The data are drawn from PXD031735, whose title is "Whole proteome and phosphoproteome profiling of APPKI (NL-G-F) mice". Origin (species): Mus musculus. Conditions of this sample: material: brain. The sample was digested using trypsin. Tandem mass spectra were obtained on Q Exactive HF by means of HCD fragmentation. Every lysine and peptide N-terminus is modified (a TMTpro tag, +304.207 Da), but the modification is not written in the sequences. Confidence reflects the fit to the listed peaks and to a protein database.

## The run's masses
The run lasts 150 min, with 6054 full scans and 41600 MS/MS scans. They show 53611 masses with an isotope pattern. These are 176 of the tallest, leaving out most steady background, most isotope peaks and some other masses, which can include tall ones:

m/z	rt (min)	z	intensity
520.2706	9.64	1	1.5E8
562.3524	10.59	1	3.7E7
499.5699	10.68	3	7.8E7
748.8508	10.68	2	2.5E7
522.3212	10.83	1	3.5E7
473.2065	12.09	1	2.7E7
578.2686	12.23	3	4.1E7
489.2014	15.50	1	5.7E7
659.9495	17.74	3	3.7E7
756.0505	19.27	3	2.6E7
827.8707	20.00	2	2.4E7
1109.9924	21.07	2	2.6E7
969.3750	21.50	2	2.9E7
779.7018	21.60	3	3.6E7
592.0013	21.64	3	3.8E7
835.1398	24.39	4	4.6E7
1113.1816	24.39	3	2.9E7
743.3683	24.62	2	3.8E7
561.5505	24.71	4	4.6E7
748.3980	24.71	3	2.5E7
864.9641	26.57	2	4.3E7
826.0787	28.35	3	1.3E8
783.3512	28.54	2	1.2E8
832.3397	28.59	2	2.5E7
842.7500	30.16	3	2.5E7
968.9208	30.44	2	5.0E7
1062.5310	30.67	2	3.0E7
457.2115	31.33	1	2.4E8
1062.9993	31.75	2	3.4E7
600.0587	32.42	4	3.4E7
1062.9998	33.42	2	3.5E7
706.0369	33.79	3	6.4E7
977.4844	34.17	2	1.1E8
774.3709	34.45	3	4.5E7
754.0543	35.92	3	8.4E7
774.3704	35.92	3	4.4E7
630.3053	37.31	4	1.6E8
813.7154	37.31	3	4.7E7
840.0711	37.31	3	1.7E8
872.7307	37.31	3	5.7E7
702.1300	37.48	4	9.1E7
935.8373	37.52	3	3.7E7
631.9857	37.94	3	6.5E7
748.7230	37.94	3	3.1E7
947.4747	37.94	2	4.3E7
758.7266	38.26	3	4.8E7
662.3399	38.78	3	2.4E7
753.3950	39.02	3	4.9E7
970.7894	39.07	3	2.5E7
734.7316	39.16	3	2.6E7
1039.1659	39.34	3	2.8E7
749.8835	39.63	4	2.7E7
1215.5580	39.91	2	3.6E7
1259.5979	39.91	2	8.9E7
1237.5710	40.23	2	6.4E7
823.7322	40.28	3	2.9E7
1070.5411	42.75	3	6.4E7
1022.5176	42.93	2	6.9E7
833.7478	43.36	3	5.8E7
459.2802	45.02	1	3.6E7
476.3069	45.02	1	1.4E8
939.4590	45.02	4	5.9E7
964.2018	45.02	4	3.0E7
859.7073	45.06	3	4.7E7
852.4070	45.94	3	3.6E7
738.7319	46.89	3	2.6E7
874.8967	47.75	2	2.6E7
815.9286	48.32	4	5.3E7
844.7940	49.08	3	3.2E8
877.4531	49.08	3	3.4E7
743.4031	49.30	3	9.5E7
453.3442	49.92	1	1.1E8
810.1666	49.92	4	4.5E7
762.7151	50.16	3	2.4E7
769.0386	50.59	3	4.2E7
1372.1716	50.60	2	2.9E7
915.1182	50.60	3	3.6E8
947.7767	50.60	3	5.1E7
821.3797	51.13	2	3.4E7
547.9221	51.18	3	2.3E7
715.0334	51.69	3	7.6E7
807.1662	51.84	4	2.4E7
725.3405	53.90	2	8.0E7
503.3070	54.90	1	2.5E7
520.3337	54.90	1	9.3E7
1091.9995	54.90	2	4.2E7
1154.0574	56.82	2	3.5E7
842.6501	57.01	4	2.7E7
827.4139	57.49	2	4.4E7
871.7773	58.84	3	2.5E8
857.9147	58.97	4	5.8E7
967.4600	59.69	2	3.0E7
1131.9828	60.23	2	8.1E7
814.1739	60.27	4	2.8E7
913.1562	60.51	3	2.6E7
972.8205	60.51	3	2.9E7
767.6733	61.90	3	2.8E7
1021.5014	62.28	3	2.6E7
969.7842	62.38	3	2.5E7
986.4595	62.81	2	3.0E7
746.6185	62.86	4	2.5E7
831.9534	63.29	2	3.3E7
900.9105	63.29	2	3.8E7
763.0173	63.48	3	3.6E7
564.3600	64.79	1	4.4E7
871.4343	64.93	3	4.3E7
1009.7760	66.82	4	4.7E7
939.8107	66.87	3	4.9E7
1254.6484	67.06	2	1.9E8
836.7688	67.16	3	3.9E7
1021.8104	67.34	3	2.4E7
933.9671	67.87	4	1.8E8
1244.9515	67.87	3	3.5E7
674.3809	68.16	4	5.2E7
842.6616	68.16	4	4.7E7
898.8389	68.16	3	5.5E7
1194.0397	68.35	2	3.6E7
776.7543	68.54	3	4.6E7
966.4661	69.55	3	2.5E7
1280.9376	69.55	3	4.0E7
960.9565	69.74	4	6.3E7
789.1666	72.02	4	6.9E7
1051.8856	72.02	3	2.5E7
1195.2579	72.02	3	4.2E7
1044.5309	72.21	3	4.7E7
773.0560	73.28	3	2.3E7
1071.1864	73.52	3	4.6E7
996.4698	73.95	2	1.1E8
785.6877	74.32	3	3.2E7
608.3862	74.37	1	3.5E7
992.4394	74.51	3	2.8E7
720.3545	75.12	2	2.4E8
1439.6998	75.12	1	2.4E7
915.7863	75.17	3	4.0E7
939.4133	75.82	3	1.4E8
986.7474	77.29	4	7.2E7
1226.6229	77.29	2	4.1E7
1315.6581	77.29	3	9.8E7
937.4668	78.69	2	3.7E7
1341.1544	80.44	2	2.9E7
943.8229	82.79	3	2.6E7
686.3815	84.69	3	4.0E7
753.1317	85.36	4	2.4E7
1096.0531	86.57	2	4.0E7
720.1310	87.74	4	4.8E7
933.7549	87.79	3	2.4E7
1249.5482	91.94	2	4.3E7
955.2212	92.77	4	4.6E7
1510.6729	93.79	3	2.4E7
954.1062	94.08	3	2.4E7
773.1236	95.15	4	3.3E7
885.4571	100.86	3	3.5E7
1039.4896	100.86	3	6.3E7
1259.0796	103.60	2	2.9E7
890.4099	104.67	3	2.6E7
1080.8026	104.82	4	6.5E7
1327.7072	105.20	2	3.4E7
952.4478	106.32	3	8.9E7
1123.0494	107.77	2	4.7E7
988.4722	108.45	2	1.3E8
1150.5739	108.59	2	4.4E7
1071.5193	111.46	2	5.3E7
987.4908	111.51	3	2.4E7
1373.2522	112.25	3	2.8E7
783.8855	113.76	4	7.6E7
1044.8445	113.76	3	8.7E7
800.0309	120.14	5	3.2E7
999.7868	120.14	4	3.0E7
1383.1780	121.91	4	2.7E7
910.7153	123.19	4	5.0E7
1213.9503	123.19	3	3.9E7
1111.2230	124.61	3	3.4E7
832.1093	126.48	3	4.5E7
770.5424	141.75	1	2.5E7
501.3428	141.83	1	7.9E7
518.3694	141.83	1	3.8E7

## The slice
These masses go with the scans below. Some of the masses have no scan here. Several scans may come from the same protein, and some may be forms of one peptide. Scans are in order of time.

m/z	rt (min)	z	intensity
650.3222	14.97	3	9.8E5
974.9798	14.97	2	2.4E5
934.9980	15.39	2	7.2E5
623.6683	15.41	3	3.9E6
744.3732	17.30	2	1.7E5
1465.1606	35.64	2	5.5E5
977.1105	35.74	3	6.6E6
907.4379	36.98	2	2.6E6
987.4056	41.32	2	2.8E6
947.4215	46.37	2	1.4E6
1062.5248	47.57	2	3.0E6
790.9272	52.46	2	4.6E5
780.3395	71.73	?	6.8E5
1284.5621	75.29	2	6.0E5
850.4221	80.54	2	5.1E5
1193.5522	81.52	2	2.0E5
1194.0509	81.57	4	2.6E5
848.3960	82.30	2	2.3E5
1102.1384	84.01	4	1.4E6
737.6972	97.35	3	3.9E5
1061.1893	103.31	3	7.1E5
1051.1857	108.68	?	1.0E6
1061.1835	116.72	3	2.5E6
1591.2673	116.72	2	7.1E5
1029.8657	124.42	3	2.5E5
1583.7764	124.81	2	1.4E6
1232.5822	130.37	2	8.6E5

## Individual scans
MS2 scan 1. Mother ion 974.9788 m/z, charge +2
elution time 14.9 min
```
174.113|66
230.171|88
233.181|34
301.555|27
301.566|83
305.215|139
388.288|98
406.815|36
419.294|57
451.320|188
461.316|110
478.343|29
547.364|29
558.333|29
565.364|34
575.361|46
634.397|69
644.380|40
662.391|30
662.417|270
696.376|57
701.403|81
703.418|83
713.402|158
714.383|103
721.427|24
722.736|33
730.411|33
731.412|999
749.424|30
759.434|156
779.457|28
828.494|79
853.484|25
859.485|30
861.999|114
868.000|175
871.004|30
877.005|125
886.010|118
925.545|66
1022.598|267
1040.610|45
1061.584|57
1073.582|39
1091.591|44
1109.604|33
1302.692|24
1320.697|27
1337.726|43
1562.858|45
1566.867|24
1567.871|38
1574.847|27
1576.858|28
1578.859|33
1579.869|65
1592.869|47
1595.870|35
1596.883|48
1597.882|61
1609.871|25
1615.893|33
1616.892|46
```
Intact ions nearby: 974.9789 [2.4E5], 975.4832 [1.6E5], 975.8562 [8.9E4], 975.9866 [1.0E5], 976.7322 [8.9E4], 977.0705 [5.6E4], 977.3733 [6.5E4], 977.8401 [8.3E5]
What each peak is:
| m/z | ion |
|---|---|
| 451.320 | y1 |
| 565.364 | y2 |
| 662.417 | y3 |
| 461.316 | b1 |
| 575.361 | b2 |
| 662.391 | b3 |
| 828.494 | y5-H3PO4 |
| 925.545 | y6-H3PO4 |
| 1022.598 | y7-H3PO4 |
| 558.333 | b2-NH3 |
| 644.380 | b3-H2O |
| 731.412 | b4-H3PO4 |
| 547.364 | a2 |
| 634.397 | a3 |
| 305.215 | cleaved tag |
Proposed peptides: {"RNSS[+79.9663]PPPS[+79.9663]PNK": 0.98}
Source protein: Plasma membrane calcium-transporting ATPase 1 (Atp2b1, G5E829)

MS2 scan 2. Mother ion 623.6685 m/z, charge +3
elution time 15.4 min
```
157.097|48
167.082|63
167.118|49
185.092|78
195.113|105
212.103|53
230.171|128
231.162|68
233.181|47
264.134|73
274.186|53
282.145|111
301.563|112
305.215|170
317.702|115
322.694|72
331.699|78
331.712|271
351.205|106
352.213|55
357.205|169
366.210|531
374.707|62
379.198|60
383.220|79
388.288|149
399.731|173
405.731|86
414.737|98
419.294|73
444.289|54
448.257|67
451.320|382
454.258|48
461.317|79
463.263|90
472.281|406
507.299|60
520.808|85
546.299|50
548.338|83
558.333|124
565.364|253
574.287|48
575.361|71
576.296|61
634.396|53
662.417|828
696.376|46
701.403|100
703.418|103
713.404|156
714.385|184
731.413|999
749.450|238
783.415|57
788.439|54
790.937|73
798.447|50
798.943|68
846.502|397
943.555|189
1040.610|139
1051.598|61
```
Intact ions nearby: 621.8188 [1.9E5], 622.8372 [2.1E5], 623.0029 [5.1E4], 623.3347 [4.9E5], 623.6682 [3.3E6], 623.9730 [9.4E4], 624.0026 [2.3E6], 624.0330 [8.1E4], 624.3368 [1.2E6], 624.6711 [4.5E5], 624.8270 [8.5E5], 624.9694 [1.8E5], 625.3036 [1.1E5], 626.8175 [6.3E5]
Compared with scan 1, this peptide measures about 79.96 Da lighter. The peaks in common include scan 1's b1, b2, y1, y2 and y3.
What each peak is:
| m/z | ion |
|---|---|
| 451.320 | y1 |
| 565.364 | y2 |
| 662.417 | y3 |
| 331.712 | y3^2+ |
| 749.450 | y4 |
| 846.502 | y5 |
| 943.555 | y6 |
| 472.281 | y6^2+ |
| 1040.610 | y7 |
| 520.808 | y7^2+ |
| 461.317 | b1 |
| 231.162 | b1^2+ |
| 575.361 | b2 |
| 331.699 | b3^2+ |
| 548.338 | y2-NH3 |
| 558.333 | b2-NH3 |
| 322.694 | b3-H2O^2+ |
| 731.413 | b4-H3PO4 |
| 366.210 | b4-H3PO4^2+ |
| 414.737 | b5-H3PO4^2+ |
| 463.263 | b6-H3PO4^2+ |
| 634.396 | a3 |
| 157.097 | internal PS-CO |
| 167.082 | internal PS-H2O |
| 167.118 | internal PP-CO |
| 185.092 | internal PS |
| 195.113 | internal PP |
| 212.103 | internal PN |
| 264.134 | internal PPS-H2O |
| 282.145 | internal PPS |
| 379.198 | internal PPPS |
| 305.215 | cleaved tag |
Proposed peptides: {"RNSS[+79.9663]PPPSPNK": 0.85, "RNS[+79.9663]SPPPSPNK": 0.15}
The doubt is over which residue is modified.
Source protein: Plasma membrane calcium-transporting ATPase 1 (Atp2b1, G5E829)

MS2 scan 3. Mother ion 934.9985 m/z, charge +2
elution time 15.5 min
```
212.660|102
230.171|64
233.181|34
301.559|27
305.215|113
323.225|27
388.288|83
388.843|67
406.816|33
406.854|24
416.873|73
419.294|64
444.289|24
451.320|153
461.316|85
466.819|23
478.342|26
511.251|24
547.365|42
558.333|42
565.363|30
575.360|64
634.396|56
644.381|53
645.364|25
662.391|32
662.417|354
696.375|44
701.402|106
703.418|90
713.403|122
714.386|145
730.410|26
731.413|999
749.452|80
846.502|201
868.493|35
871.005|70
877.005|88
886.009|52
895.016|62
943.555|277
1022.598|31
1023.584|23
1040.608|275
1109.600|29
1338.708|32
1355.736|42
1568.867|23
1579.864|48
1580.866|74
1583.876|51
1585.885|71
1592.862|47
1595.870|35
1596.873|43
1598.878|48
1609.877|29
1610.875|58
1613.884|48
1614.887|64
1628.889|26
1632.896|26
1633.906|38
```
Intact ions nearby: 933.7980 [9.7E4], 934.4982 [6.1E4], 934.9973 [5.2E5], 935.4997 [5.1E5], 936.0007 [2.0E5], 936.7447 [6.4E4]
The same neutral mass as scan 2, at another charge and at about the same time. The peaks in common include that scan's b2, y1, y2, y3, y4, y5, y6 and y7.
What each peak is:
| m/z | ion |
|---|---|
| 451.320 | y1 |
| 565.363 | y2 |
| 662.417 | y3 |
| 749.452 | y4 |
| 846.502 | y5 |
| 943.555 | y6 |
| 1040.608 | y7 |
| 461.316 | b1 |
| 575.360 | b2 |
| 662.391 | b3 |
| 1022.598 | y7-H2O |
| 1023.584 | y7-NH3 |
| 558.333 | b2-NH3 |
| 644.381 | b3-H2O |
| 645.364 | b3-NH3 |
| 731.413 | b4-H3PO4 |
| 1109.600 | b8-H3PO4 |
| 547.365 | a2 |
| 634.396 | a3 |
| 886.009 | prec-H3PO4^2+ |
| 305.215 | cleaved tag |
Proposed peptides: {"RNSS[+79.9663]PPPSPNK": 0.99}
Source protein: Plasma membrane calcium-transporting ATPase 1 (Atp2b1, G5E829)

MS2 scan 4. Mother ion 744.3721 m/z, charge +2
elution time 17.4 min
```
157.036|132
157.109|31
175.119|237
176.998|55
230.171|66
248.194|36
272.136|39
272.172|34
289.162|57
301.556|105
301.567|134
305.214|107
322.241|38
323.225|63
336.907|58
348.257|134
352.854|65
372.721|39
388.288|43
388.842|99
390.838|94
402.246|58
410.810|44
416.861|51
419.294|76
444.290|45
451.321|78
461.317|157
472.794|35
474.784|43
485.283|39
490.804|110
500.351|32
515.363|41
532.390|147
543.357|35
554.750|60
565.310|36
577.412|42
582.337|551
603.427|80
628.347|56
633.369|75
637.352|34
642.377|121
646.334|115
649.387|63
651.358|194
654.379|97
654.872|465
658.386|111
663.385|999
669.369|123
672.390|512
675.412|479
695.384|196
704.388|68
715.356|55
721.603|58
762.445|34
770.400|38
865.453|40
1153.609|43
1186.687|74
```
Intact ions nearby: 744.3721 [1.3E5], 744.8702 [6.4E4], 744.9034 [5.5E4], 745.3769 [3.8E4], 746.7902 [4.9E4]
What each peak is:
| m/z | ion |
|---|---|
| 175.119 | y1 |
| 289.162 | y2 |
| 402.246 | y3 |
| 646.334 | y5 |
| 461.317 | b1 |
| 675.412 | b3 |
| 157.109 | y1-H2O |
| 272.136 | y2-NH3 |
| 485.283 | y4-CH4SO |
| 582.337 | y5-CH4SO |
| 715.356 | y6-H3PO4 |
| 543.357 | b2-NH3 |
| 658.386 | b3-NH3 |
| 372.721 | b4-H3PO4^2+ |
| 532.390 | a2 |
| 695.384 | prec-H3PO4^2+ |
| 305.214 | cleaved tag |
Proposed peptides: {"RVDS[+79.9663]PM[+15.9949]LNR": 0.99}
Source protein: BR serine/threonine kinase 2 (Brsk2, G3UWV4)

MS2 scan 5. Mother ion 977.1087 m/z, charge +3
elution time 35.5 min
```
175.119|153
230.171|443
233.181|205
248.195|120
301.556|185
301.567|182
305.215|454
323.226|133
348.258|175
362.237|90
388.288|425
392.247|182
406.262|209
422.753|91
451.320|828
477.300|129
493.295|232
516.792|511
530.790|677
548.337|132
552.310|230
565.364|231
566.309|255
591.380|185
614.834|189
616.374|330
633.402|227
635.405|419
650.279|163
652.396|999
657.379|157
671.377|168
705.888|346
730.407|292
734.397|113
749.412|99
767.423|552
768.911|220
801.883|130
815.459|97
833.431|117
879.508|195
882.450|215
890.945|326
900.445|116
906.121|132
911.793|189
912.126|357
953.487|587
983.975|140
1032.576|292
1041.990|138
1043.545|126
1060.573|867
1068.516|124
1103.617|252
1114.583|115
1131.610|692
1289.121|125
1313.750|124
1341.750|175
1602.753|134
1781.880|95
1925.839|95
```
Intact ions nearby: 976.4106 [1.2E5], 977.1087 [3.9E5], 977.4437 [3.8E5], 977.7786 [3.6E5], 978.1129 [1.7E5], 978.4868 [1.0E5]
What each peak is:
| m/z | ion |
|---|---|
| 451.320 | y1 |
| 565.364 | y2 |
| 652.396 | y3 |
| 767.423 | y4 |
| 882.450 | y5 |
| 953.487 | y6 |
| 1068.516 | y7 |
| 406.262 | b1 |
| 477.300 | b2 |
| 633.402 | b3 |
| 422.753 | b5^2+ |
| 1060.573 | b7 |
| 530.790 | b7^2+ |
| 1131.610 | b8 |
| 566.309 | b8^2+ |
| 614.834 | b9^2+ |
| 1341.750 | b10 |
| 671.377 | b10^2+ |
| 548.337 | y2-NH3 |
| 749.412 | y4-H2O |
| 616.374 | b3-NH3 |
| 1043.545 | b7-NH3 |
| 1114.583 | b8-NH3 |
| 705.888 | b11-H3PO4^2+ |
| 734.397 | b12-H3PO4^2+ |
| 1032.576 | a7 |
| 1103.617 | a8 |
| 1313.750 | a10 |
| 305.215 | cleaved tag |
Proposed peptides: {"TARPNSEAPLS[+79.9663]GS[+79.9663]EDADDSNK": 0.99}
Source protein: Eukaryotic translation initiation factor 5B (Eif5b, Q05D44)

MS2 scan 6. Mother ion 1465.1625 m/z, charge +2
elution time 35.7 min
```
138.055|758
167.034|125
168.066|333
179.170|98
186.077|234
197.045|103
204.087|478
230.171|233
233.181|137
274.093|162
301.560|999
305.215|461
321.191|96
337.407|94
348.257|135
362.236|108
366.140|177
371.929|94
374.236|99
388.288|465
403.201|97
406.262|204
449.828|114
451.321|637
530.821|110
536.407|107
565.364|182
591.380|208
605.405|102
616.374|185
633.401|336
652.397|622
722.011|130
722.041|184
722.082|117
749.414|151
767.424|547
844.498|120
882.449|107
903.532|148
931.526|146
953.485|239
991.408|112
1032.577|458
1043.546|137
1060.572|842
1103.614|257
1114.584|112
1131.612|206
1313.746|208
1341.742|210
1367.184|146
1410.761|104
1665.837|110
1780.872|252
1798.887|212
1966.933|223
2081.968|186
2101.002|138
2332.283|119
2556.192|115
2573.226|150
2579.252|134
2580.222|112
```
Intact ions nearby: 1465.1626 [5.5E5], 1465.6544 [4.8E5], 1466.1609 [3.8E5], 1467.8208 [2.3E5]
Same neutral mass as scan 5, in a different charge state and at about the same time. Shared peaks include that scan's b8, b10, y1, y2, y3, y4, y5 and y6.
What each peak is:
| m/z | ion |
|---|---|
| 451.321 | y1 |
| 565.364 | y2 |
| 652.397 | y3 |
| 767.424 | y4 |
| 882.449 | y5 |
| 953.485 | y6 |
| 406.262 | b1 |
| 633.401 | b3 |
| 844.498 | b5 |
| 931.526 | b6 |
| 1060.572 | b7 |
| 1131.612 | b8 |
| 1341.742 | b10 |
| 749.414 | y4-H2O |
| 616.374 | b3-NH3 |
| 1043.546 | b7-NH3 |
| 1114.584 | b8-NH3 |
| 1410.761 | b11-H3PO4 |
| 605.405 | a3 |
| 903.532 | a6 |
| 1032.577 | a7 |
| 1103.614 | a8 |
| 1313.746 | a10 |
| 305.215 | cleaved tag |
Proposed peptides: {"TARPNSEAPLS[+79.9663]GS[+79.9663]EDADDSNK": 0.99}
Source protein: Eukaryotic translation initiation factor 5B (Eif5b, Q05D44)

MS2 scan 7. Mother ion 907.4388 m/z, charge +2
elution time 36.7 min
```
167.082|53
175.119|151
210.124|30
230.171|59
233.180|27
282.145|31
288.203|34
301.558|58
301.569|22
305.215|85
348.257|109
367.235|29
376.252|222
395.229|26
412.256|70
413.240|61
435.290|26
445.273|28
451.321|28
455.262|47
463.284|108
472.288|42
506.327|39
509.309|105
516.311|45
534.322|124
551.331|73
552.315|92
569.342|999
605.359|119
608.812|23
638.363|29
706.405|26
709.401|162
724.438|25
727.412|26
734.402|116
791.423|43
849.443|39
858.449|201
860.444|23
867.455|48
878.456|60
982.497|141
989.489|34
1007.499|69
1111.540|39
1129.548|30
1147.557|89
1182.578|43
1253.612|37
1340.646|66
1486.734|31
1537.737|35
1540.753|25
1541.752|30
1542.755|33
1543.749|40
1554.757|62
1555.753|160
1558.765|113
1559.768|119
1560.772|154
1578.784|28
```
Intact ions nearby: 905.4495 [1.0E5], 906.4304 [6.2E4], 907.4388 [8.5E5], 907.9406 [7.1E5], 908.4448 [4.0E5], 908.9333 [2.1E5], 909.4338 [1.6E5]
What each peak is:
| m/z | ion |
|---|---|
| 175.119 | y1 |
| 288.203 | y2 |
| 472.288 | y4 |
| 569.342 | y5 |
| 376.252 | b1 |
| 463.284 | b2 |
| 534.322 | b3 |
| 605.359 | b4 |
| 734.402 | b5 |
| 791.423 | b6 |
| 878.456 | b7 |
| 1007.499 | b8 |
| 455.262 | y4-NH3 |
| 551.331 | y5-H2O |
| 552.315 | y5-NH3 |
| 638.363 | y6-H3PO4 |
| 709.401 | y7-H3PO4 |
| 982.497 | y10-H3PO4 |
| 1111.540 | y11-H3PO4 |
| 1182.578 | y12-H3PO4 |
| 1253.612 | y13-H3PO4 |
| 1340.646 | y14-H3PO4 |
| 445.273 | b2-H2O |
| 516.311 | b3-H2O |
| 860.444 | b7-H2O |
| 989.489 | b8-H2O |
| 1147.557 | b10-H3PO4 |
| 348.257 | a1 |
| 435.290 | a2 |
| 506.327 | a3 |
| 706.405 | a5 |
| 858.449 | prec-H3PO4^2+ |
| 282.145 | internal PPS |
| 395.229 | internal PPSL |
| 305.215 | cleaved tag |
Proposed peptides: {"ASAAEGSEAS[+79.9663]PPSLR": 0.99}
Source protein: Kelch repeat and BTB domain-containing protein 11 (Kbtbd11, Q8BNW9)

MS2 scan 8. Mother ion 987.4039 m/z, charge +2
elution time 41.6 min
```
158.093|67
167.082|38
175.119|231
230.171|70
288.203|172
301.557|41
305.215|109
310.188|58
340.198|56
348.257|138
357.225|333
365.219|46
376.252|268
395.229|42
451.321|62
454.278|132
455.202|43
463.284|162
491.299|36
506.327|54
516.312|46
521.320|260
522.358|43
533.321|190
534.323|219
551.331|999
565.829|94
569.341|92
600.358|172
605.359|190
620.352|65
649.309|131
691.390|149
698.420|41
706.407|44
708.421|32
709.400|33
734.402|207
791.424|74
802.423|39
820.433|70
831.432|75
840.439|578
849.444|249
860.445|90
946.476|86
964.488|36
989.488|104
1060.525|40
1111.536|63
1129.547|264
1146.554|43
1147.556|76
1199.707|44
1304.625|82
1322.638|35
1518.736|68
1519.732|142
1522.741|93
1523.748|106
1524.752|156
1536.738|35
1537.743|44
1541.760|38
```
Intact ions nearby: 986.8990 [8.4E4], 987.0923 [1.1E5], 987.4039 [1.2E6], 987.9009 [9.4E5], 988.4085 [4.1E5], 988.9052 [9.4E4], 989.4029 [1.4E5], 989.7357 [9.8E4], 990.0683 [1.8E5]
Relative to scan 7, this peptide measures about 159.93 Da heavier. Shared peaks include scan 7's b1, b2, b3, b4, b5, b6, y1 and y2.
What each peak is:
| m/z | ion |
|---|---|
| 175.119 | y1 |
| 288.203 | y2 |
| 455.202 | y3 |
| 649.309 | y5 |
| 376.252 | b1 |
| 463.284 | b2 |
| 534.323 | b3 |
| 605.359 | b4 |
| 734.402 | b5 |
| 791.424 | b6 |
| 158.093 | y1-NH3 |
| 357.225 | y3-H3PO4 |
| 454.278 | y4-H3PO4 |
| 551.331 | y5-H3PO4 |
| 516.312 | b3-H2O |
| 860.445 | b7-H3PO4 |
| 989.488 | b8-H3PO4 |
| 1060.525 | b9-H3PO4 |
| 348.257 | a1 |
| 506.327 | a3 |
| 706.407 | a5 |
| 305.215 | cleaved tag |
Proposed peptides: {"ASAAEGS[+79.9663]EAS[+79.9663]PPS[+79.9663]LR": 0.98}
Source protein: Kelch repeat and BTB domain-containing protein 11 (Kbtbd11, Q8BNW9)

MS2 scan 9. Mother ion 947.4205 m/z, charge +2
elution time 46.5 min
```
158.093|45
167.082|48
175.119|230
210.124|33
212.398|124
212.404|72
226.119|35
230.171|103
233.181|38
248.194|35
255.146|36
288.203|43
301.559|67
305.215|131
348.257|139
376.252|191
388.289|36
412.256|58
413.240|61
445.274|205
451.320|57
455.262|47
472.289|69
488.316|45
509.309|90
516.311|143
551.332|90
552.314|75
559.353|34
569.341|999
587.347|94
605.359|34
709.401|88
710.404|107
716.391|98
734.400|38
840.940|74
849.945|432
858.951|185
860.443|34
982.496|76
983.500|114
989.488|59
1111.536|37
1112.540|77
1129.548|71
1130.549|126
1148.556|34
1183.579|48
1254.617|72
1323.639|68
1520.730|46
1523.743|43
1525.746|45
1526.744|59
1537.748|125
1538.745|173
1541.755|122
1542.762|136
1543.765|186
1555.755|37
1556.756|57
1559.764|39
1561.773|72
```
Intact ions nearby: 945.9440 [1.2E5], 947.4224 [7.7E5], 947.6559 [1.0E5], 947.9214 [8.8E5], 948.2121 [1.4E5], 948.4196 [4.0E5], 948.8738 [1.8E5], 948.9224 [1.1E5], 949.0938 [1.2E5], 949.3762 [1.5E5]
Compared with scan 7, the neutral mass is about 79.96 Da heavier. The peaks in common include that scan's b1, y1, y2, y4 and y5.
What each peak is:
| m/z | ion |
|---|---|
| 175.119 | y1 |
| 288.203 | y2 |
| 472.289 | y4 |
| 569.341 | y5 |
| 376.252 | b1 |
| 158.093 | y1-NH3 |
| 455.262 | y4-NH3 |
| 551.332 | y5-H2O |
| 552.314 | y5-NH3 |
| 709.401 | y7-H3PO4 |
| 982.496 | y10-H3PO4 |
| 1111.536 | y11-H3PO4 |
| 445.274 | b2-H3PO4 |
| 516.311 | b3-H3PO4 |
| 587.347 | b4-H3PO4 |
| 716.391 | b5-H3PO4 |
| 860.443 | b7-H3PO4 |
| 989.488 | b8-H3PO4 |
| 348.257 | a1 |
| 305.215 | cleaved tag |
Proposed peptides: {"AS[+79.9663]AAEGSEAS[+79.9663]PPSLR": 0.99}
Source protein: Kelch repeat and BTB domain-containing protein 11 (Kbtbd11, Q8BNW9)

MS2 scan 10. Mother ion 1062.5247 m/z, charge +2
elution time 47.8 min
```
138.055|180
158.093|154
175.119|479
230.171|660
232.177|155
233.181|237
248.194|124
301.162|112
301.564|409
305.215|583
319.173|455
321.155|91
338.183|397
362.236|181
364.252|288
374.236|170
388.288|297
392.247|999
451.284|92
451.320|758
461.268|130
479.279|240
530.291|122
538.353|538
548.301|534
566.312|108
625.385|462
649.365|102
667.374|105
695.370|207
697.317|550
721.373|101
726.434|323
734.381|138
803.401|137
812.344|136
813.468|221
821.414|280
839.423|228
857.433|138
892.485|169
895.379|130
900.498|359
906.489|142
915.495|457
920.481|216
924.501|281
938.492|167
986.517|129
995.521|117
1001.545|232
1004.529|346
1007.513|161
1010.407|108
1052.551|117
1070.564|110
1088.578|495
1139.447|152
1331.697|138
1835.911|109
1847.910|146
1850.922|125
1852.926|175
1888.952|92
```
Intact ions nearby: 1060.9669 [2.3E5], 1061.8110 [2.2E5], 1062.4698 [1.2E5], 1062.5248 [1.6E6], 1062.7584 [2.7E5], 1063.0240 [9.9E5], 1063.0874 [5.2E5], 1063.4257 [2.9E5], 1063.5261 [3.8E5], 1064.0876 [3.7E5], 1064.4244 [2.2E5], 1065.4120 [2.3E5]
What each peak is:
| m/z | ion |
|---|---|
| 451.320 | y1 |
| 538.353 | y2 |
| 625.385 | y3 |
| 726.434 | y4 |
| 813.468 | y5 |
| 900.498 | y6 |
| 1001.545 | y7 |
| 1088.578 | y8 |
| 1331.697 | y11 |
| 392.247 | b1 |
| 479.279 | b2 |
| 1070.564 | y8-H2O |
| 461.268 | b2-H2O |
| 548.301 | b3-H3PO4 |
| 695.370 | b4-H3PO4 |
| 839.423 | b6-H3PO4 |
| 938.492 | b7-H3PO4 |
| 364.252 | a1 |
| 451.284 | a2 |
| 305.215 | cleaved tag |
Proposed peptides: {"SSS[+79.9663]FGSVSTSSTSSK": 0.60, "SSSFGS[+79.9663]VSTSSTSSK": 0.25, "SSSFGSVS[+79.9663]TSSTSSK": 0.10}
The doubt is over which residue is modified.
Source protein: Sorting nexin-16 (Snx16, Q8C080)

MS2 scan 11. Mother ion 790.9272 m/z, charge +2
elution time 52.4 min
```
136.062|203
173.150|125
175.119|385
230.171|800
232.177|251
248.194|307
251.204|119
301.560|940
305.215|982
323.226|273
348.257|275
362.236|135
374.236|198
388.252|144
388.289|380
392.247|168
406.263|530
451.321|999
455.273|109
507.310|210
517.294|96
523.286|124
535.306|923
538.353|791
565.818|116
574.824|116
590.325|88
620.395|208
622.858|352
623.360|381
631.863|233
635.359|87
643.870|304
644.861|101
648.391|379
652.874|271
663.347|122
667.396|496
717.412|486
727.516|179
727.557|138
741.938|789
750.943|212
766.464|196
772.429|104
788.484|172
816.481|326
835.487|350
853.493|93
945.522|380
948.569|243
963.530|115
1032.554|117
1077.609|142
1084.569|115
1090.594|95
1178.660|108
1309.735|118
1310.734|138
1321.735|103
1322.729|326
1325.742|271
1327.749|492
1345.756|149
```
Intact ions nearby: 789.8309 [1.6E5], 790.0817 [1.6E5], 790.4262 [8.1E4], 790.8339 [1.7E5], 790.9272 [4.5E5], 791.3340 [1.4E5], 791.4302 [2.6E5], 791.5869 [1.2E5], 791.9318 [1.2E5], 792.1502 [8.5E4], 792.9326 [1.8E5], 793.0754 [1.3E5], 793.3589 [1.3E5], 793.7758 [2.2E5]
What each peak is:
| m/z | ion |
|---|---|
| 451.321 | y1 |
| 538.353 | y2 |
| 667.396 | y3 |
| 766.464 | y4 |
| 406.263 | b1 |
| 535.306 | b2 |
| 648.391 | b3 |
| 835.487 | y5-H3PO4 |
| 948.569 | y6-H3PO4 |
| 1077.609 | y7-H3PO4 |
| 517.294 | b2-H2O |
| 717.412 | b4-H3PO4 |
| 816.481 | b5-H3PO4 |
| 945.522 | b6-H3PO4 |
| 1032.554 | b7-H3PO4 |
| 507.310 | a2 |
| 620.395 | a3 |
| 741.938 | prec-H3PO4^2+ |
| 305.215 | cleaved tag |
Proposed peptides: {"TEIS[+79.9663]VESK": 0.99}
Source protein: Twinfilin-2 (Twf2, Q9Z0P5)

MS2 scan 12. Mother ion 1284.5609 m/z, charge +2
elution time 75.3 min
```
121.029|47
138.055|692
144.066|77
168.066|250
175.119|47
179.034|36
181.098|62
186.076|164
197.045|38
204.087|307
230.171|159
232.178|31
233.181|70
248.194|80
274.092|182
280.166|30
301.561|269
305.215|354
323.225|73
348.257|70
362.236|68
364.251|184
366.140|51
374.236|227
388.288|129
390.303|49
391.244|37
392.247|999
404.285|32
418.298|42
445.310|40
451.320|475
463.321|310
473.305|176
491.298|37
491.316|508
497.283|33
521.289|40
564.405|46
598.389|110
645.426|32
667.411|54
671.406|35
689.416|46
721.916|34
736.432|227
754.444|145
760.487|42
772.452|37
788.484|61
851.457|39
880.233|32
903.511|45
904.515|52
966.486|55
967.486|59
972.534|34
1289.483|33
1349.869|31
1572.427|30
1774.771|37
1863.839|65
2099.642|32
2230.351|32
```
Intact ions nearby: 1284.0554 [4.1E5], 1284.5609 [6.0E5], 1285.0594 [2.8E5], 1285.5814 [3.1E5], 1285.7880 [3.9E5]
What each peak is:
| m/z | ion |
|---|---|
| 451.320 | y1 |
| 598.389 | y2 |
| 392.247 | b1 |
| 491.316 | b2 |
| 689.416 | b4 |
| 788.484 | b5 |
| 903.511 | b6 |
| 667.411 | y3-H3PO4 |
| 754.444 | y4-H3PO4 |
| 473.305 | b2-H2O |
| 671.406 | b4-H2O |
| 972.534 | b7-H3PO4 |
| 364.251 | a1 |
| 463.321 | a2 |
| 760.487 | a5 |
| 305.215 | cleaved tag |
| 904.515 | b6 13C |
Proposed peptides: {"SVPTVDS[+79.9663]GNEDDDSS[+79.9663]FK at M+1": 0.80, "SVPTVDS[+79.9663]GNEDDDS[+79.9663]SFK at M+1": 0.15}
The doubt is over which residue is modified.
Source protein: Eukaryotic translation initiation factor 5B (Eif5b, Q05D44)

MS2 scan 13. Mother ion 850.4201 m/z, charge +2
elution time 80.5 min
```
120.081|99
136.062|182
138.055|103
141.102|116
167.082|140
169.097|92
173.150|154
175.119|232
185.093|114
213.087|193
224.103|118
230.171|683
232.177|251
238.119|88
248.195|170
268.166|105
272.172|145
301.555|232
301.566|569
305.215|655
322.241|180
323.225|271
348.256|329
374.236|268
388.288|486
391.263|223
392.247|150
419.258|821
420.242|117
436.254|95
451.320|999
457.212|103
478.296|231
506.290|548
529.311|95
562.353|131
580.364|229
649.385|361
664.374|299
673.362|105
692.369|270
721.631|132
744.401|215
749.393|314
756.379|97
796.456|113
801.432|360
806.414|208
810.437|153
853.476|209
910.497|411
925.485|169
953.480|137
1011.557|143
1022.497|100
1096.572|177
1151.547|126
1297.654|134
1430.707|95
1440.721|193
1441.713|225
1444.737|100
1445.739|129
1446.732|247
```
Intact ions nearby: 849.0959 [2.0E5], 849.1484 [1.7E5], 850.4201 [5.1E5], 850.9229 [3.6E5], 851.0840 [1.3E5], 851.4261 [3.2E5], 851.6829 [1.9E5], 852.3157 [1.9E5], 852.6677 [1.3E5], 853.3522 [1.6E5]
What each peak is:
| m/z | ion |
|---|---|
| 451.320 | y1 |
| 580.364 | y2 |
| 419.258 | b1 |
| 506.290 | b2 |
| 692.369 | b3 |
| 749.393 | b4 |
| 806.414 | b5 |
| 953.480 | b6 |
| 562.353 | y2-H2O |
| 649.385 | y3-H3PO4 |
| 796.456 | y4-H3PO4 |
| 853.476 | y5-H3PO4 |
| 910.497 | y6-H3PO4 |
| 1096.572 | y7-H3PO4 |
| 1022.497 | b7-H3PO4 |
| 1151.547 | b8-H3PO4 |
| 391.263 | a1 |
| 478.296 | a2 |
| 664.374 | a3 |
| 925.485 | a6 |
| 801.432 | prec-H3PO4^2+ |
| 120.081 | imm F |
| 305.215 | cleaved tag |
Proposed peptides: {"NSWGGFS[+79.9663]EK": 0.99}
Source protein: Atlastin-1 (Atl1, Q8BH66)

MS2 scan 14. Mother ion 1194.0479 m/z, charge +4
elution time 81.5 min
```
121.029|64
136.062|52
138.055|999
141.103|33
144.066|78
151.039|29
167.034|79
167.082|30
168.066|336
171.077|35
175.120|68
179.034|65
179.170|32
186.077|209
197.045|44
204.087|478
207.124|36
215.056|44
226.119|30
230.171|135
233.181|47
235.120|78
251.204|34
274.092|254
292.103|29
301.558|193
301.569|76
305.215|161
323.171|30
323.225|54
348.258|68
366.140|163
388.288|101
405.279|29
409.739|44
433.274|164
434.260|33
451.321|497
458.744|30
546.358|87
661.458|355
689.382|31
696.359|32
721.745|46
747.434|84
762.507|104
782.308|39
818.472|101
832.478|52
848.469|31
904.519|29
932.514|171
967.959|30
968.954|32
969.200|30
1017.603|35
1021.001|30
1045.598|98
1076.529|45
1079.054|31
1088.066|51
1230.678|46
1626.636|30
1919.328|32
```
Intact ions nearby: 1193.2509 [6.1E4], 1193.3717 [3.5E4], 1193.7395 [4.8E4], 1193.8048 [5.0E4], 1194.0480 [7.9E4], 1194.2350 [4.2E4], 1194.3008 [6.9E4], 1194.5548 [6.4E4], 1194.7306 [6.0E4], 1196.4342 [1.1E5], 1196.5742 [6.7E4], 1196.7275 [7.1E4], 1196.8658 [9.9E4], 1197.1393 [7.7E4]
What each peak is:
| m/z | ion |
|---|---|
| 451.321 | y1 |
| 661.458 | y3 |
| 762.507 | y4 |
| 832.478 | y11^2+ |
| 433.274 | b1 |
| 546.358 | b2 |
| 747.434 | b4 |
| 818.472 | b5 |
| 932.514 | b6 |
| 1045.598 | b7 |
| 1230.678 | b9 |
| 1079.054 | y15-NH3^2+ |
| 405.279 | a1 |
| 904.519 | a6 |
| 1017.603 | a7 |
| 305.215 | cleaved tag |
Proposed peptides: {"QLSNANIGQS[+79.9663]PHTDDHS[+79.9663]DTDHEEDRDNQQFLTPIK at M+2": 0.30, "QLSNANIGQS[+79.9663]PHT[+79.9663]DDHSDTDHEEDRDNQQFLTPIK at M+2": 0.20, "QLSNANIGQS[+79.9663]PHTDDHSDT[+79.9663]DHEEDRDNQQFLTPIK at M+2": 0.20}
The doubt is over which residue is modified.
Source protein: Poly(ADP-ribose) glycohydrolase (Parg, O88622), if the peptide is right

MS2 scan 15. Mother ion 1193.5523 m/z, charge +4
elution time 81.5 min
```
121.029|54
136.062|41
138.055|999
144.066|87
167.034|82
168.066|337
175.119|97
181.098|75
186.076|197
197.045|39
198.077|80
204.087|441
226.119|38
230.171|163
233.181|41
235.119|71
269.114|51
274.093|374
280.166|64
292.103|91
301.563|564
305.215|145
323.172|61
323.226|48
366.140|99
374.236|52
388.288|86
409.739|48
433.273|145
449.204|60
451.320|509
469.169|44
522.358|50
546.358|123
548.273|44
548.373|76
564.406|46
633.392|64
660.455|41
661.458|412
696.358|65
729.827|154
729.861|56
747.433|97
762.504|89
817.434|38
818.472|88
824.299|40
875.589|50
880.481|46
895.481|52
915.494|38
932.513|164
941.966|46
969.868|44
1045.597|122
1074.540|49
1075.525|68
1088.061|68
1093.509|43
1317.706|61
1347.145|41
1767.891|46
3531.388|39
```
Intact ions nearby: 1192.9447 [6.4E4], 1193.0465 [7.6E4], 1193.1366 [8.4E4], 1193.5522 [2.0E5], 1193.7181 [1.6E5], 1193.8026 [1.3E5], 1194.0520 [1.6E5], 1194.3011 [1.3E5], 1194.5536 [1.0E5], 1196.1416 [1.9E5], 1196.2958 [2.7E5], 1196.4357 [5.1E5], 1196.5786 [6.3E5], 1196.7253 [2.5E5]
What each peak is:
| m/z | ion |
|---|---|
| 451.320 | y1 |
| 564.406 | y2 |
| 661.458 | y3 |
| 762.504 | y4 |
| 875.589 | y5 |
| 433.273 | b1 |
| 546.358 | b2 |
| 633.392 | b3 |
| 747.433 | b4 |
| 818.472 | b5 |
| 932.513 | b6 |
| 1045.597 | b7 |
| 1317.706 | b10 |
| 1767.891 | b14 |
| 941.966 | b15^2+ |
| 915.494 | b6-NH3 |
| 469.169 | internal HTDD |
| 305.215 | cleaved tag |
Proposed peptides: {"QLSNANIGQSPHTDDHS[+79.9663]DT[+79.9663]DHEEDRDNQQFLTPIK": 0.85}
Source protein: Poly(ADP-ribose) glycohydrolase (Parg, O88622)

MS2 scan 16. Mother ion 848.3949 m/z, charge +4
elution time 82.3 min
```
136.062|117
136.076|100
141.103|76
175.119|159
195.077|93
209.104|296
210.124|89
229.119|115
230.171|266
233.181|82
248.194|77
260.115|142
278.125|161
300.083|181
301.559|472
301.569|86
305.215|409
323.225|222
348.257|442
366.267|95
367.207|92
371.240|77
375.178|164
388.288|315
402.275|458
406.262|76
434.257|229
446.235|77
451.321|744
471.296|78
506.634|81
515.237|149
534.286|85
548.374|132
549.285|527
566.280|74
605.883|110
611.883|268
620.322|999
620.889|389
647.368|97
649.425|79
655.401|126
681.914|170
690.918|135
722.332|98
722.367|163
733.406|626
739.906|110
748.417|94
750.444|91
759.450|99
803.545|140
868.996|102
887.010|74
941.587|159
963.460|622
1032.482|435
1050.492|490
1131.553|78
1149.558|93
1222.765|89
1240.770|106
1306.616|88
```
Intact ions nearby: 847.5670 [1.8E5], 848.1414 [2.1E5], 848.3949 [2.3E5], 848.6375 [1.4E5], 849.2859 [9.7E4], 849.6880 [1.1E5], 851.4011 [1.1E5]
What each peak is: -
Proposed peptides: not identified

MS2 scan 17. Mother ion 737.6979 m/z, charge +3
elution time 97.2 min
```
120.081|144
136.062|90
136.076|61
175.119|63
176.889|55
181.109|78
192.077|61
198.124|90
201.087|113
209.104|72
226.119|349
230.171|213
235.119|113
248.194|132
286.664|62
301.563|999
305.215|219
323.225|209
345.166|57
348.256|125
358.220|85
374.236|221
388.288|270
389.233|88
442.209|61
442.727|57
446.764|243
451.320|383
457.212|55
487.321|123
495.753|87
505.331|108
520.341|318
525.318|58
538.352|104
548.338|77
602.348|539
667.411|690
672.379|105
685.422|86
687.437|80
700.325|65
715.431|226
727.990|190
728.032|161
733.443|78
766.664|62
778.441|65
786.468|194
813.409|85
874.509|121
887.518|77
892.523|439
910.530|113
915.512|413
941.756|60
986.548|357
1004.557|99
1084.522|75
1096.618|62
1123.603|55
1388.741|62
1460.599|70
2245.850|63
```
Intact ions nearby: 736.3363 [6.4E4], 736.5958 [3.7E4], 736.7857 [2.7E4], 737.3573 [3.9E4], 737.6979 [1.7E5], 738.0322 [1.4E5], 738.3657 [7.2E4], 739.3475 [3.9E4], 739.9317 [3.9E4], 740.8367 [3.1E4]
What each peak is:
| m/z | ion |
|---|---|
| 451.320 | y1 |
| 495.753 | y5^2+ |
| 700.325 | b3 |
| 813.409 | b4 |
| 1084.522 | b7 |
| 520.341 | y2-H3PO4 |
| 667.411 | y3-H3PO4 |
| 892.523 | y5-H3PO4 |
| 446.764 | y5-H3PO4^2+ |
| 487.321 | b2-H3PO4 |
| 602.348 | b3-H3PO4 |
| 715.431 | b4-H3PO4 |
| 786.468 | b5-H3PO4 |
| 915.512 | b6-H3PO4 |
| 986.548 | b7-H3PO4 |
| 1123.603 | b8-H3PO4 |
| 181.109 | internal AH-CO |
| 198.124 | internal PQ-CO |
| 201.087 | internal AE |
| 209.104 | internal AH |
| 226.119 | internal PQ |
| 235.119 | internal HP |
| 120.081 | imm F |
| 305.215 | cleaved tag |
Proposed peptides: {"S[+79.9663]LDIAEAHPQFS[+79.9663]K": 0.99}
Source protein: BR serine/threonine kinase 2 (Brsk2, G3UWV4)

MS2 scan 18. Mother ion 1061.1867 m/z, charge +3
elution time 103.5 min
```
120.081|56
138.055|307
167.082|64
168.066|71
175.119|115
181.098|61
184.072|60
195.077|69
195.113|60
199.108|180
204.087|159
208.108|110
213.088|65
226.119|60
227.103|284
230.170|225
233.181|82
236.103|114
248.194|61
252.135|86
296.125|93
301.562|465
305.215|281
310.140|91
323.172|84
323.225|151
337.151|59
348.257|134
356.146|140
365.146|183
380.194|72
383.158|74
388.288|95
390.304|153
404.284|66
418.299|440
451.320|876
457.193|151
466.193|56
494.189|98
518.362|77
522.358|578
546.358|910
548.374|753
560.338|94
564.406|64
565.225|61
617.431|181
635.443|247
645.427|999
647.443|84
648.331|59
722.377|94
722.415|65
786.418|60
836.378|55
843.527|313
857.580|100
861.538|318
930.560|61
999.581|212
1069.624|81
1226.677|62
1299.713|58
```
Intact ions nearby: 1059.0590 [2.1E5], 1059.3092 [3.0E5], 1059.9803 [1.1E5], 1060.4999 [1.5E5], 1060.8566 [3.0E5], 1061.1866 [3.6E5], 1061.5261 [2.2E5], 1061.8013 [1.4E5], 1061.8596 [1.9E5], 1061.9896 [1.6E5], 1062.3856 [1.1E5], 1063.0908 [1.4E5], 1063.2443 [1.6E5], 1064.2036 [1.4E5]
What each peak is:
| m/z | ion |
|---|---|
| 451.320 | y1 |
| 522.358 | y2 |
| 635.443 | y3 |
| 861.538 | y5 |
| 418.299 | b1 |
| 546.358 | b2 |
| 645.427 | b3 |
| 843.527 | b5 |
| 1069.624 | b7 |
| 930.560 | y6-H3PO4 |
| 390.304 | a1 |
| 518.362 | a2 |
| 617.431 | a3 |
| 181.098 | internal PT-H2O |
| 199.108 | internal PT |
| 227.103 | internal PE |
| 356.146 | internal PEE |
| 457.193 | internal TPEE |
| 305.215 | cleaved tag |
Proposed peptides: {"LQVPTPEEM[+15.9949]SNLTPES[+79.9663]S[+79.9663]PELAK": 0.45, "LQVPTPEEM[+15.9949]SNLT[+79.9663]PESS[+79.9663]PELAK": 0.30, "LQVPTPEEM[+15.9949]S[+79.9663]NLTPESS[+79.9663]PELAK": 0.10}
The doubt is over which residue is modified.
Source protein: BR serine/threonine kinase 2 (Brsk2, G3UWV4)

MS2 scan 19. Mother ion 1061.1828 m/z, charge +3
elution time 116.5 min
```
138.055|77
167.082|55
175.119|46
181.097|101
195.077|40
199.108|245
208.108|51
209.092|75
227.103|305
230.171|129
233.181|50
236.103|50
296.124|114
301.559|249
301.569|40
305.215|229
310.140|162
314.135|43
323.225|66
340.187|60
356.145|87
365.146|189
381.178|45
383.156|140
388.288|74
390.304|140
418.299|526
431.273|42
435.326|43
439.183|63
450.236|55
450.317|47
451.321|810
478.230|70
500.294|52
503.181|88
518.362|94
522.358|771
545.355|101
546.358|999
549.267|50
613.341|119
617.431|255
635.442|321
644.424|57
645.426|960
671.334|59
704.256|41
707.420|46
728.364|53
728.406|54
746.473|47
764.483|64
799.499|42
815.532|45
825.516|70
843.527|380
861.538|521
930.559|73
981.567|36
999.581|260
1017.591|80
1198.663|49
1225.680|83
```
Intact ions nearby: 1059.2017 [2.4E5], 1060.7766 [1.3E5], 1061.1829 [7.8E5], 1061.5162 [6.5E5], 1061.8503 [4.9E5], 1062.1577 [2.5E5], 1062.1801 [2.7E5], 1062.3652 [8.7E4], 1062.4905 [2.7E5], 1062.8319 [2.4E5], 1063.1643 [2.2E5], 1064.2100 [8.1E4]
What each peak is:
| m/z | ion |
|---|---|
| 451.321 | y1 |
| 522.358 | y2 |
| 635.442 | y3 |
| 764.483 | y4 |
| 861.538 | y5 |
| 431.273 | y5^2+ |
| 671.334 | y9^2+ |
| 418.299 | b1 |
| 546.358 | b2 |
| 645.426 | b3 |
| 843.527 | b5 |
| 1198.663 | b8 |
| 746.473 | y4-H2O |
| 930.559 | y6-H3PO4 |
| 1017.591 | y7-H3PO4 |
| 825.516 | b5-H2O |
| 390.304 | a1 |
| 518.362 | a2 |
| 617.431 | a3 |
| 815.532 | a5 |
| 181.097 | internal PT-H2O |
| 199.108 | internal PT |
| 209.092 | internal PE-H2O |
| 227.103 | internal PE |
| 296.124 | internal PES-H2O |
| 314.135 | internal PES |
| 340.187 | internal PEL |
| 356.145 | internal PEE |
| 503.181 | internal PEEM[+15.9949] |
| 704.256 | internal PEEM[+15.9949]SN |
| 305.215 | cleaved tag |
Proposed peptides: {"LQVPTPEEM[+15.9949]SNLT[+79.9663]PESS[+79.9663]PELAK": 0.65, "LQVPTPEEM[+15.9949]S[+79.9663]NLTPESS[+79.9663]PELAK": 0.25}
The doubt is over which residue is modified.
Source protein: BR serine/threonine kinase 2 (Brsk2, G3UWV4)

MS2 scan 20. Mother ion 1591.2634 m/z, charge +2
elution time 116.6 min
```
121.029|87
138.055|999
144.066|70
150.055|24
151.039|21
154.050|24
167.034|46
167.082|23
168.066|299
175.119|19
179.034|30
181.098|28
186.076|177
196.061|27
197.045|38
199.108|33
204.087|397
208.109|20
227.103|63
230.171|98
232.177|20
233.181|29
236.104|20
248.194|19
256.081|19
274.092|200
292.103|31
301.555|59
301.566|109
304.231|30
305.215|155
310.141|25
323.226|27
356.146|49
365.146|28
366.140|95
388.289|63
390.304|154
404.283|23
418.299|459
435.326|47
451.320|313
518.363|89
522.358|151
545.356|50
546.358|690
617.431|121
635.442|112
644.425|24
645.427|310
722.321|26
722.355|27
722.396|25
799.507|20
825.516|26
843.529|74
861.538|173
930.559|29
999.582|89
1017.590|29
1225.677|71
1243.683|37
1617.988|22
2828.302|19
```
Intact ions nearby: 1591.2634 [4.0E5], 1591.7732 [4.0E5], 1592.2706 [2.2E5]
What each peak is:
| m/z | ion |
|---|---|
| 451.320 | y1 |
| 522.358 | y2 |
| 635.442 | y3 |
| 861.538 | y5 |
| 418.299 | b1 |
| 546.358 | b2 |
| 645.427 | b3 |
| 843.529 | b5 |
| 930.559 | y6-H3PO4 |
| 1017.590 | y7-H3PO4 |
| 1243.683 | y9-H3PO4 |
| 825.516 | b5-H2O |
| 390.304 | a1 |
| 518.363 | a2 |
| 617.431 | a3 |
| 181.098 | internal PT-H2O |
| 199.108 | internal PT |
| 227.103 | internal PE |
| 356.146 | internal PEE |
| 305.215 | cleaved tag |
Proposed peptides: {"LQVPTPEEM[+15.9949]SNLT[+79.9663]PESS[+79.9663]PELAK": 0.45, "LQVPT[+79.9663]PEEM[+15.9949]SNLTPESS[+79.9663]PELAK": 0.25, "LQVPTPEEM[+15.9949]S[+79.9663]NLTPESS[+79.9663]PELAK": 0.20}
The doubt is over which residue is modified.
Source protein: BR serine/threonine kinase 2 (Brsk2, G3UWV4)

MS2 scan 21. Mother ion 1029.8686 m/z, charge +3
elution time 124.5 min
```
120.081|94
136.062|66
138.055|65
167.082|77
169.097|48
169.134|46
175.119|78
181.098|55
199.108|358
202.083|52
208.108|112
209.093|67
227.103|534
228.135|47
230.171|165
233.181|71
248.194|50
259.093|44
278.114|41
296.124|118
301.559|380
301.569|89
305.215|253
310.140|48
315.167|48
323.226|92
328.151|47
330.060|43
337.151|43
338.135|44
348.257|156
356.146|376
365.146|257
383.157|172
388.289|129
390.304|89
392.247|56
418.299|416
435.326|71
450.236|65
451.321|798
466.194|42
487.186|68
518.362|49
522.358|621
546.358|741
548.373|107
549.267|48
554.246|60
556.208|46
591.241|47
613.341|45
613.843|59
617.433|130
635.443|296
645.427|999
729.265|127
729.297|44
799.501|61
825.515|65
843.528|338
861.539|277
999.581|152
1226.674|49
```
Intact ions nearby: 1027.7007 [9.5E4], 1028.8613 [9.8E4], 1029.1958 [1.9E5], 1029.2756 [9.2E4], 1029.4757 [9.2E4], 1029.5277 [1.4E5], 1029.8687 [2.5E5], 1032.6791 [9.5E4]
What each peak is:
| m/z | ion |
|---|---|
| 451.321 | y1 |
| 522.358 | y2 |
| 635.443 | y3 |
| 861.539 | y5 |
| 418.299 | b1 |
| 546.358 | b2 |
| 645.427 | b3 |
| 843.528 | b5 |
| 825.515 | b5-H2O |
| 390.304 | a1 |
| 518.362 | a2 |
| 617.433 | a3 |
| 181.098 | internal PT-H2O |
| 199.108 | internal PT |
| 202.083 | internal SN |
| 209.093 | internal PE-H2O |
| 227.103 | internal PE |
| 228.135 | internal QV |
| 259.093 | internal EE |
| 310.140 | internal TPE-H2O |
| 315.167 | internal SNL |
| 328.151 | internal TPE |
| 338.135 | internal PEE-H2O |
| 356.146 | internal PEE |
| 487.186 | internal PEEM |
| 554.246 | internal PTPEE |
| 305.215 | cleaved tag |
Proposed peptides: {"LQVPTPEEMSNLTPESS[+79.9663]PELAK at M+2": 0.50, "LQVPTPEEMSNLT[+79.9663]PESSPELAK at M+2": 0.15, "LQVPTPEEMSNLTPES[+79.9663]SPELAK at M+2": 0.10, "LQVPT[+79.9663]PEEMSNLTPESSPELAK at M+2": 0.05}
The doubt is over which residue is modified.
Source protein: BR serine/threonine kinase 2 (Brsk2, G3UWV4)

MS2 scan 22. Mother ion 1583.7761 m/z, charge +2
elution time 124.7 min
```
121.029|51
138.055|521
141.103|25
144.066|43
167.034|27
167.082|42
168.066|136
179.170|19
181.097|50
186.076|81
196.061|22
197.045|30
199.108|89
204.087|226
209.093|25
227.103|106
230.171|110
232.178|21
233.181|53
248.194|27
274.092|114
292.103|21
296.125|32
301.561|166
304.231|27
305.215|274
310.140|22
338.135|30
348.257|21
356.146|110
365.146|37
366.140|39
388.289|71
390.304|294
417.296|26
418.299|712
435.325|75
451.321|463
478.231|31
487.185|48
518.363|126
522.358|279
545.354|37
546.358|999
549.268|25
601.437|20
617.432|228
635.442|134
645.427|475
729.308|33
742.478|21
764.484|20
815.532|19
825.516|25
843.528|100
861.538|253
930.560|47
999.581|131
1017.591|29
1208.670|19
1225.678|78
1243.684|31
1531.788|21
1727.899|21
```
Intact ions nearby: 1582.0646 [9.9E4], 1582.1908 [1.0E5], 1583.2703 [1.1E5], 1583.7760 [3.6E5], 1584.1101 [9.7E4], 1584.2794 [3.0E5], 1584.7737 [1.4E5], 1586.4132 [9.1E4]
What each peak is:
| m/z | ion |
|---|---|
| 451.321 | y1 |
| 522.358 | y2 |
| 635.442 | y3 |
| 764.484 | y4 |
| 861.538 | y5 |
| 418.299 | b1 |
| 546.358 | b2 |
| 645.427 | b3 |
| 742.478 | b4 |
| 843.528 | b5 |
| 930.560 | y6-H3PO4 |
| 1017.591 | y7-H3PO4 |
| 1243.684 | y9-H3PO4 |
| 825.516 | b5-H2O |
| 390.304 | a1 |
| 518.363 | a2 |
| 617.432 | a3 |
| 815.532 | a5 |
| 181.097 | internal PT-H2O |
| 199.108 | internal PT |
| 209.093 | internal PE-H2O |
| 227.103 | internal PE |
| 338.135 | internal PEE-H2O |
| 356.146 | internal PEE |
| 487.185 | internal PEEM |
| 305.215 | cleaved tag |
Proposed peptides: {"LQVPTPEEMSNLT[+79.9663]PESS[+79.9663]PELAK at M+1": 0.40, "LQVPT[+79.9663]PEEMSNLTPESS[+79.9663]PELAK at M+1": 0.35, "LQVPTPEEMS[+79.9663]NLTPESS[+79.9663]PELAK at M+1": 0.15}
The doubt is over which residue is modified.
Source protein: BR serine/threonine kinase 2 (Brsk2, G3UWV4)

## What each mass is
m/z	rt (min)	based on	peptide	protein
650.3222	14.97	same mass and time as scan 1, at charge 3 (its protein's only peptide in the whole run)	RNSS[+79.9663]PPPS[+79.9663]PNK	Atp2b1 (rests on one peptide)
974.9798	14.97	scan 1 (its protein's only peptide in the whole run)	RNSS[+79.9663]PPPS[+79.9663]PNK	Atp2b1 (rests on one peptide)
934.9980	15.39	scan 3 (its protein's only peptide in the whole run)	RNSS[+79.9663]PPPSPNK	Atp2b1 (rests on one peptide)
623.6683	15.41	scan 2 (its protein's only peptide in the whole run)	RNSS[+79.9663]PPPSPNK (site uncertain)	Atp2b1 (rests on one peptide)
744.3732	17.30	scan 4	RVDS[+79.9663]PM[+15.9949]LNR	Brsk2
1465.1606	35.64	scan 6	TARPNSEAPLS[+79.9663]GS[+79.9663]EDADDSNK	Eif5b
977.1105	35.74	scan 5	TARPNSEAPLS[+79.9663]GS[+79.9663]EDADDSNK	Eif5b
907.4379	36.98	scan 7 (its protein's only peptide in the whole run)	ASAAEGSEAS[+79.9663]PPSLR	Kbtbd11 (rests on one peptide)
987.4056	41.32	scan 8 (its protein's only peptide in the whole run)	ASAAEGS[+79.9663]EAS[+79.9663]PPS[+79.9663]LR	Kbtbd11 (rests on one peptide)
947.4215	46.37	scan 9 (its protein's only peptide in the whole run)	AS[+79.9663]AAEGSEAS[+79.9663]PPSLR	Kbtbd11 (rests on one peptide)
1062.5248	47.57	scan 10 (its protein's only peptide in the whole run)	SSS[+79.9663]FGSVSTSSTSSK (site uncertain)	Snx16 (rests on one peptide)
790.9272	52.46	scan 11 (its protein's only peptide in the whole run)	TEIS[+79.9663]VESK	Twf2 (rests on one peptide)
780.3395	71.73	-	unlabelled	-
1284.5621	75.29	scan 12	SVPTVDS[+79.9663]GNEDDDSS[+79.9663]FK at M+1 (site uncertain)	Eif5b
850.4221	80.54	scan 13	NSWGGFS[+79.9663]EK	Atl1
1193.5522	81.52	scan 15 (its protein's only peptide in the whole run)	QLSNANIGQSPHTDDHS[+79.9663]DT[+79.9663]DHEEDRDNQQFLTPIK	Parg (rests on one peptide)
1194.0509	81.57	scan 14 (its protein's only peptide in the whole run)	QLSNANIGQS[+79.9663]PHTDDHS[+79.9663]DTDHEEDRDNQQFLTPIK at M+2 (only a guess)	Parg, if the peptide is right (rests on one peptide)
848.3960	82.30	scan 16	unlabelled	-
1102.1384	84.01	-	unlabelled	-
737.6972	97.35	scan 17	S[+79.9663]LDIAEAHPQFS[+79.9663]K	Brsk2
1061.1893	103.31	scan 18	LQVPTPEEM[+15.9949]SNLTPES[+79.9663]S[+79.9663]PELAK (site uncertain)	Brsk2
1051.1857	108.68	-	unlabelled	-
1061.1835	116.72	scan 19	LQVPTPEEM[+15.9949]SNLT[+79.9663]PESS[+79.9663]PELAK (site uncertain)	Brsk2
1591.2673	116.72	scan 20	LQVPTPEEM[+15.9949]SNLT[+79.9663]PESS[+79.9663]PELAK (site uncertain)	Brsk2
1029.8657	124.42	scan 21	LQVPTPEEMSNLTPESS[+79.9663]PELAK at M+2 (site uncertain)	Brsk2
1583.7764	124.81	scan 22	LQVPTPEEMSNLT[+79.9663]PESS[+79.9663]PELAK at M+1 (site uncertain)	Brsk2
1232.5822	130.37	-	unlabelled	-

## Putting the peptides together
- Scans 4, 17, 18, 19, 20, 21 and 22: 3 peptides of BR serine/threonine kinase 2 (Brsk2, G3UWV4). These scans cover residues 365-373, 417-429 and 520-541 of its 697 residues.
- Scans 5, 6 and 12: 2 peptides of Eukaryotic translation initiation factor 5B (Eif5b, Q05D44). These scans cover residues 127-147 and 209-225 of its 1216 residues.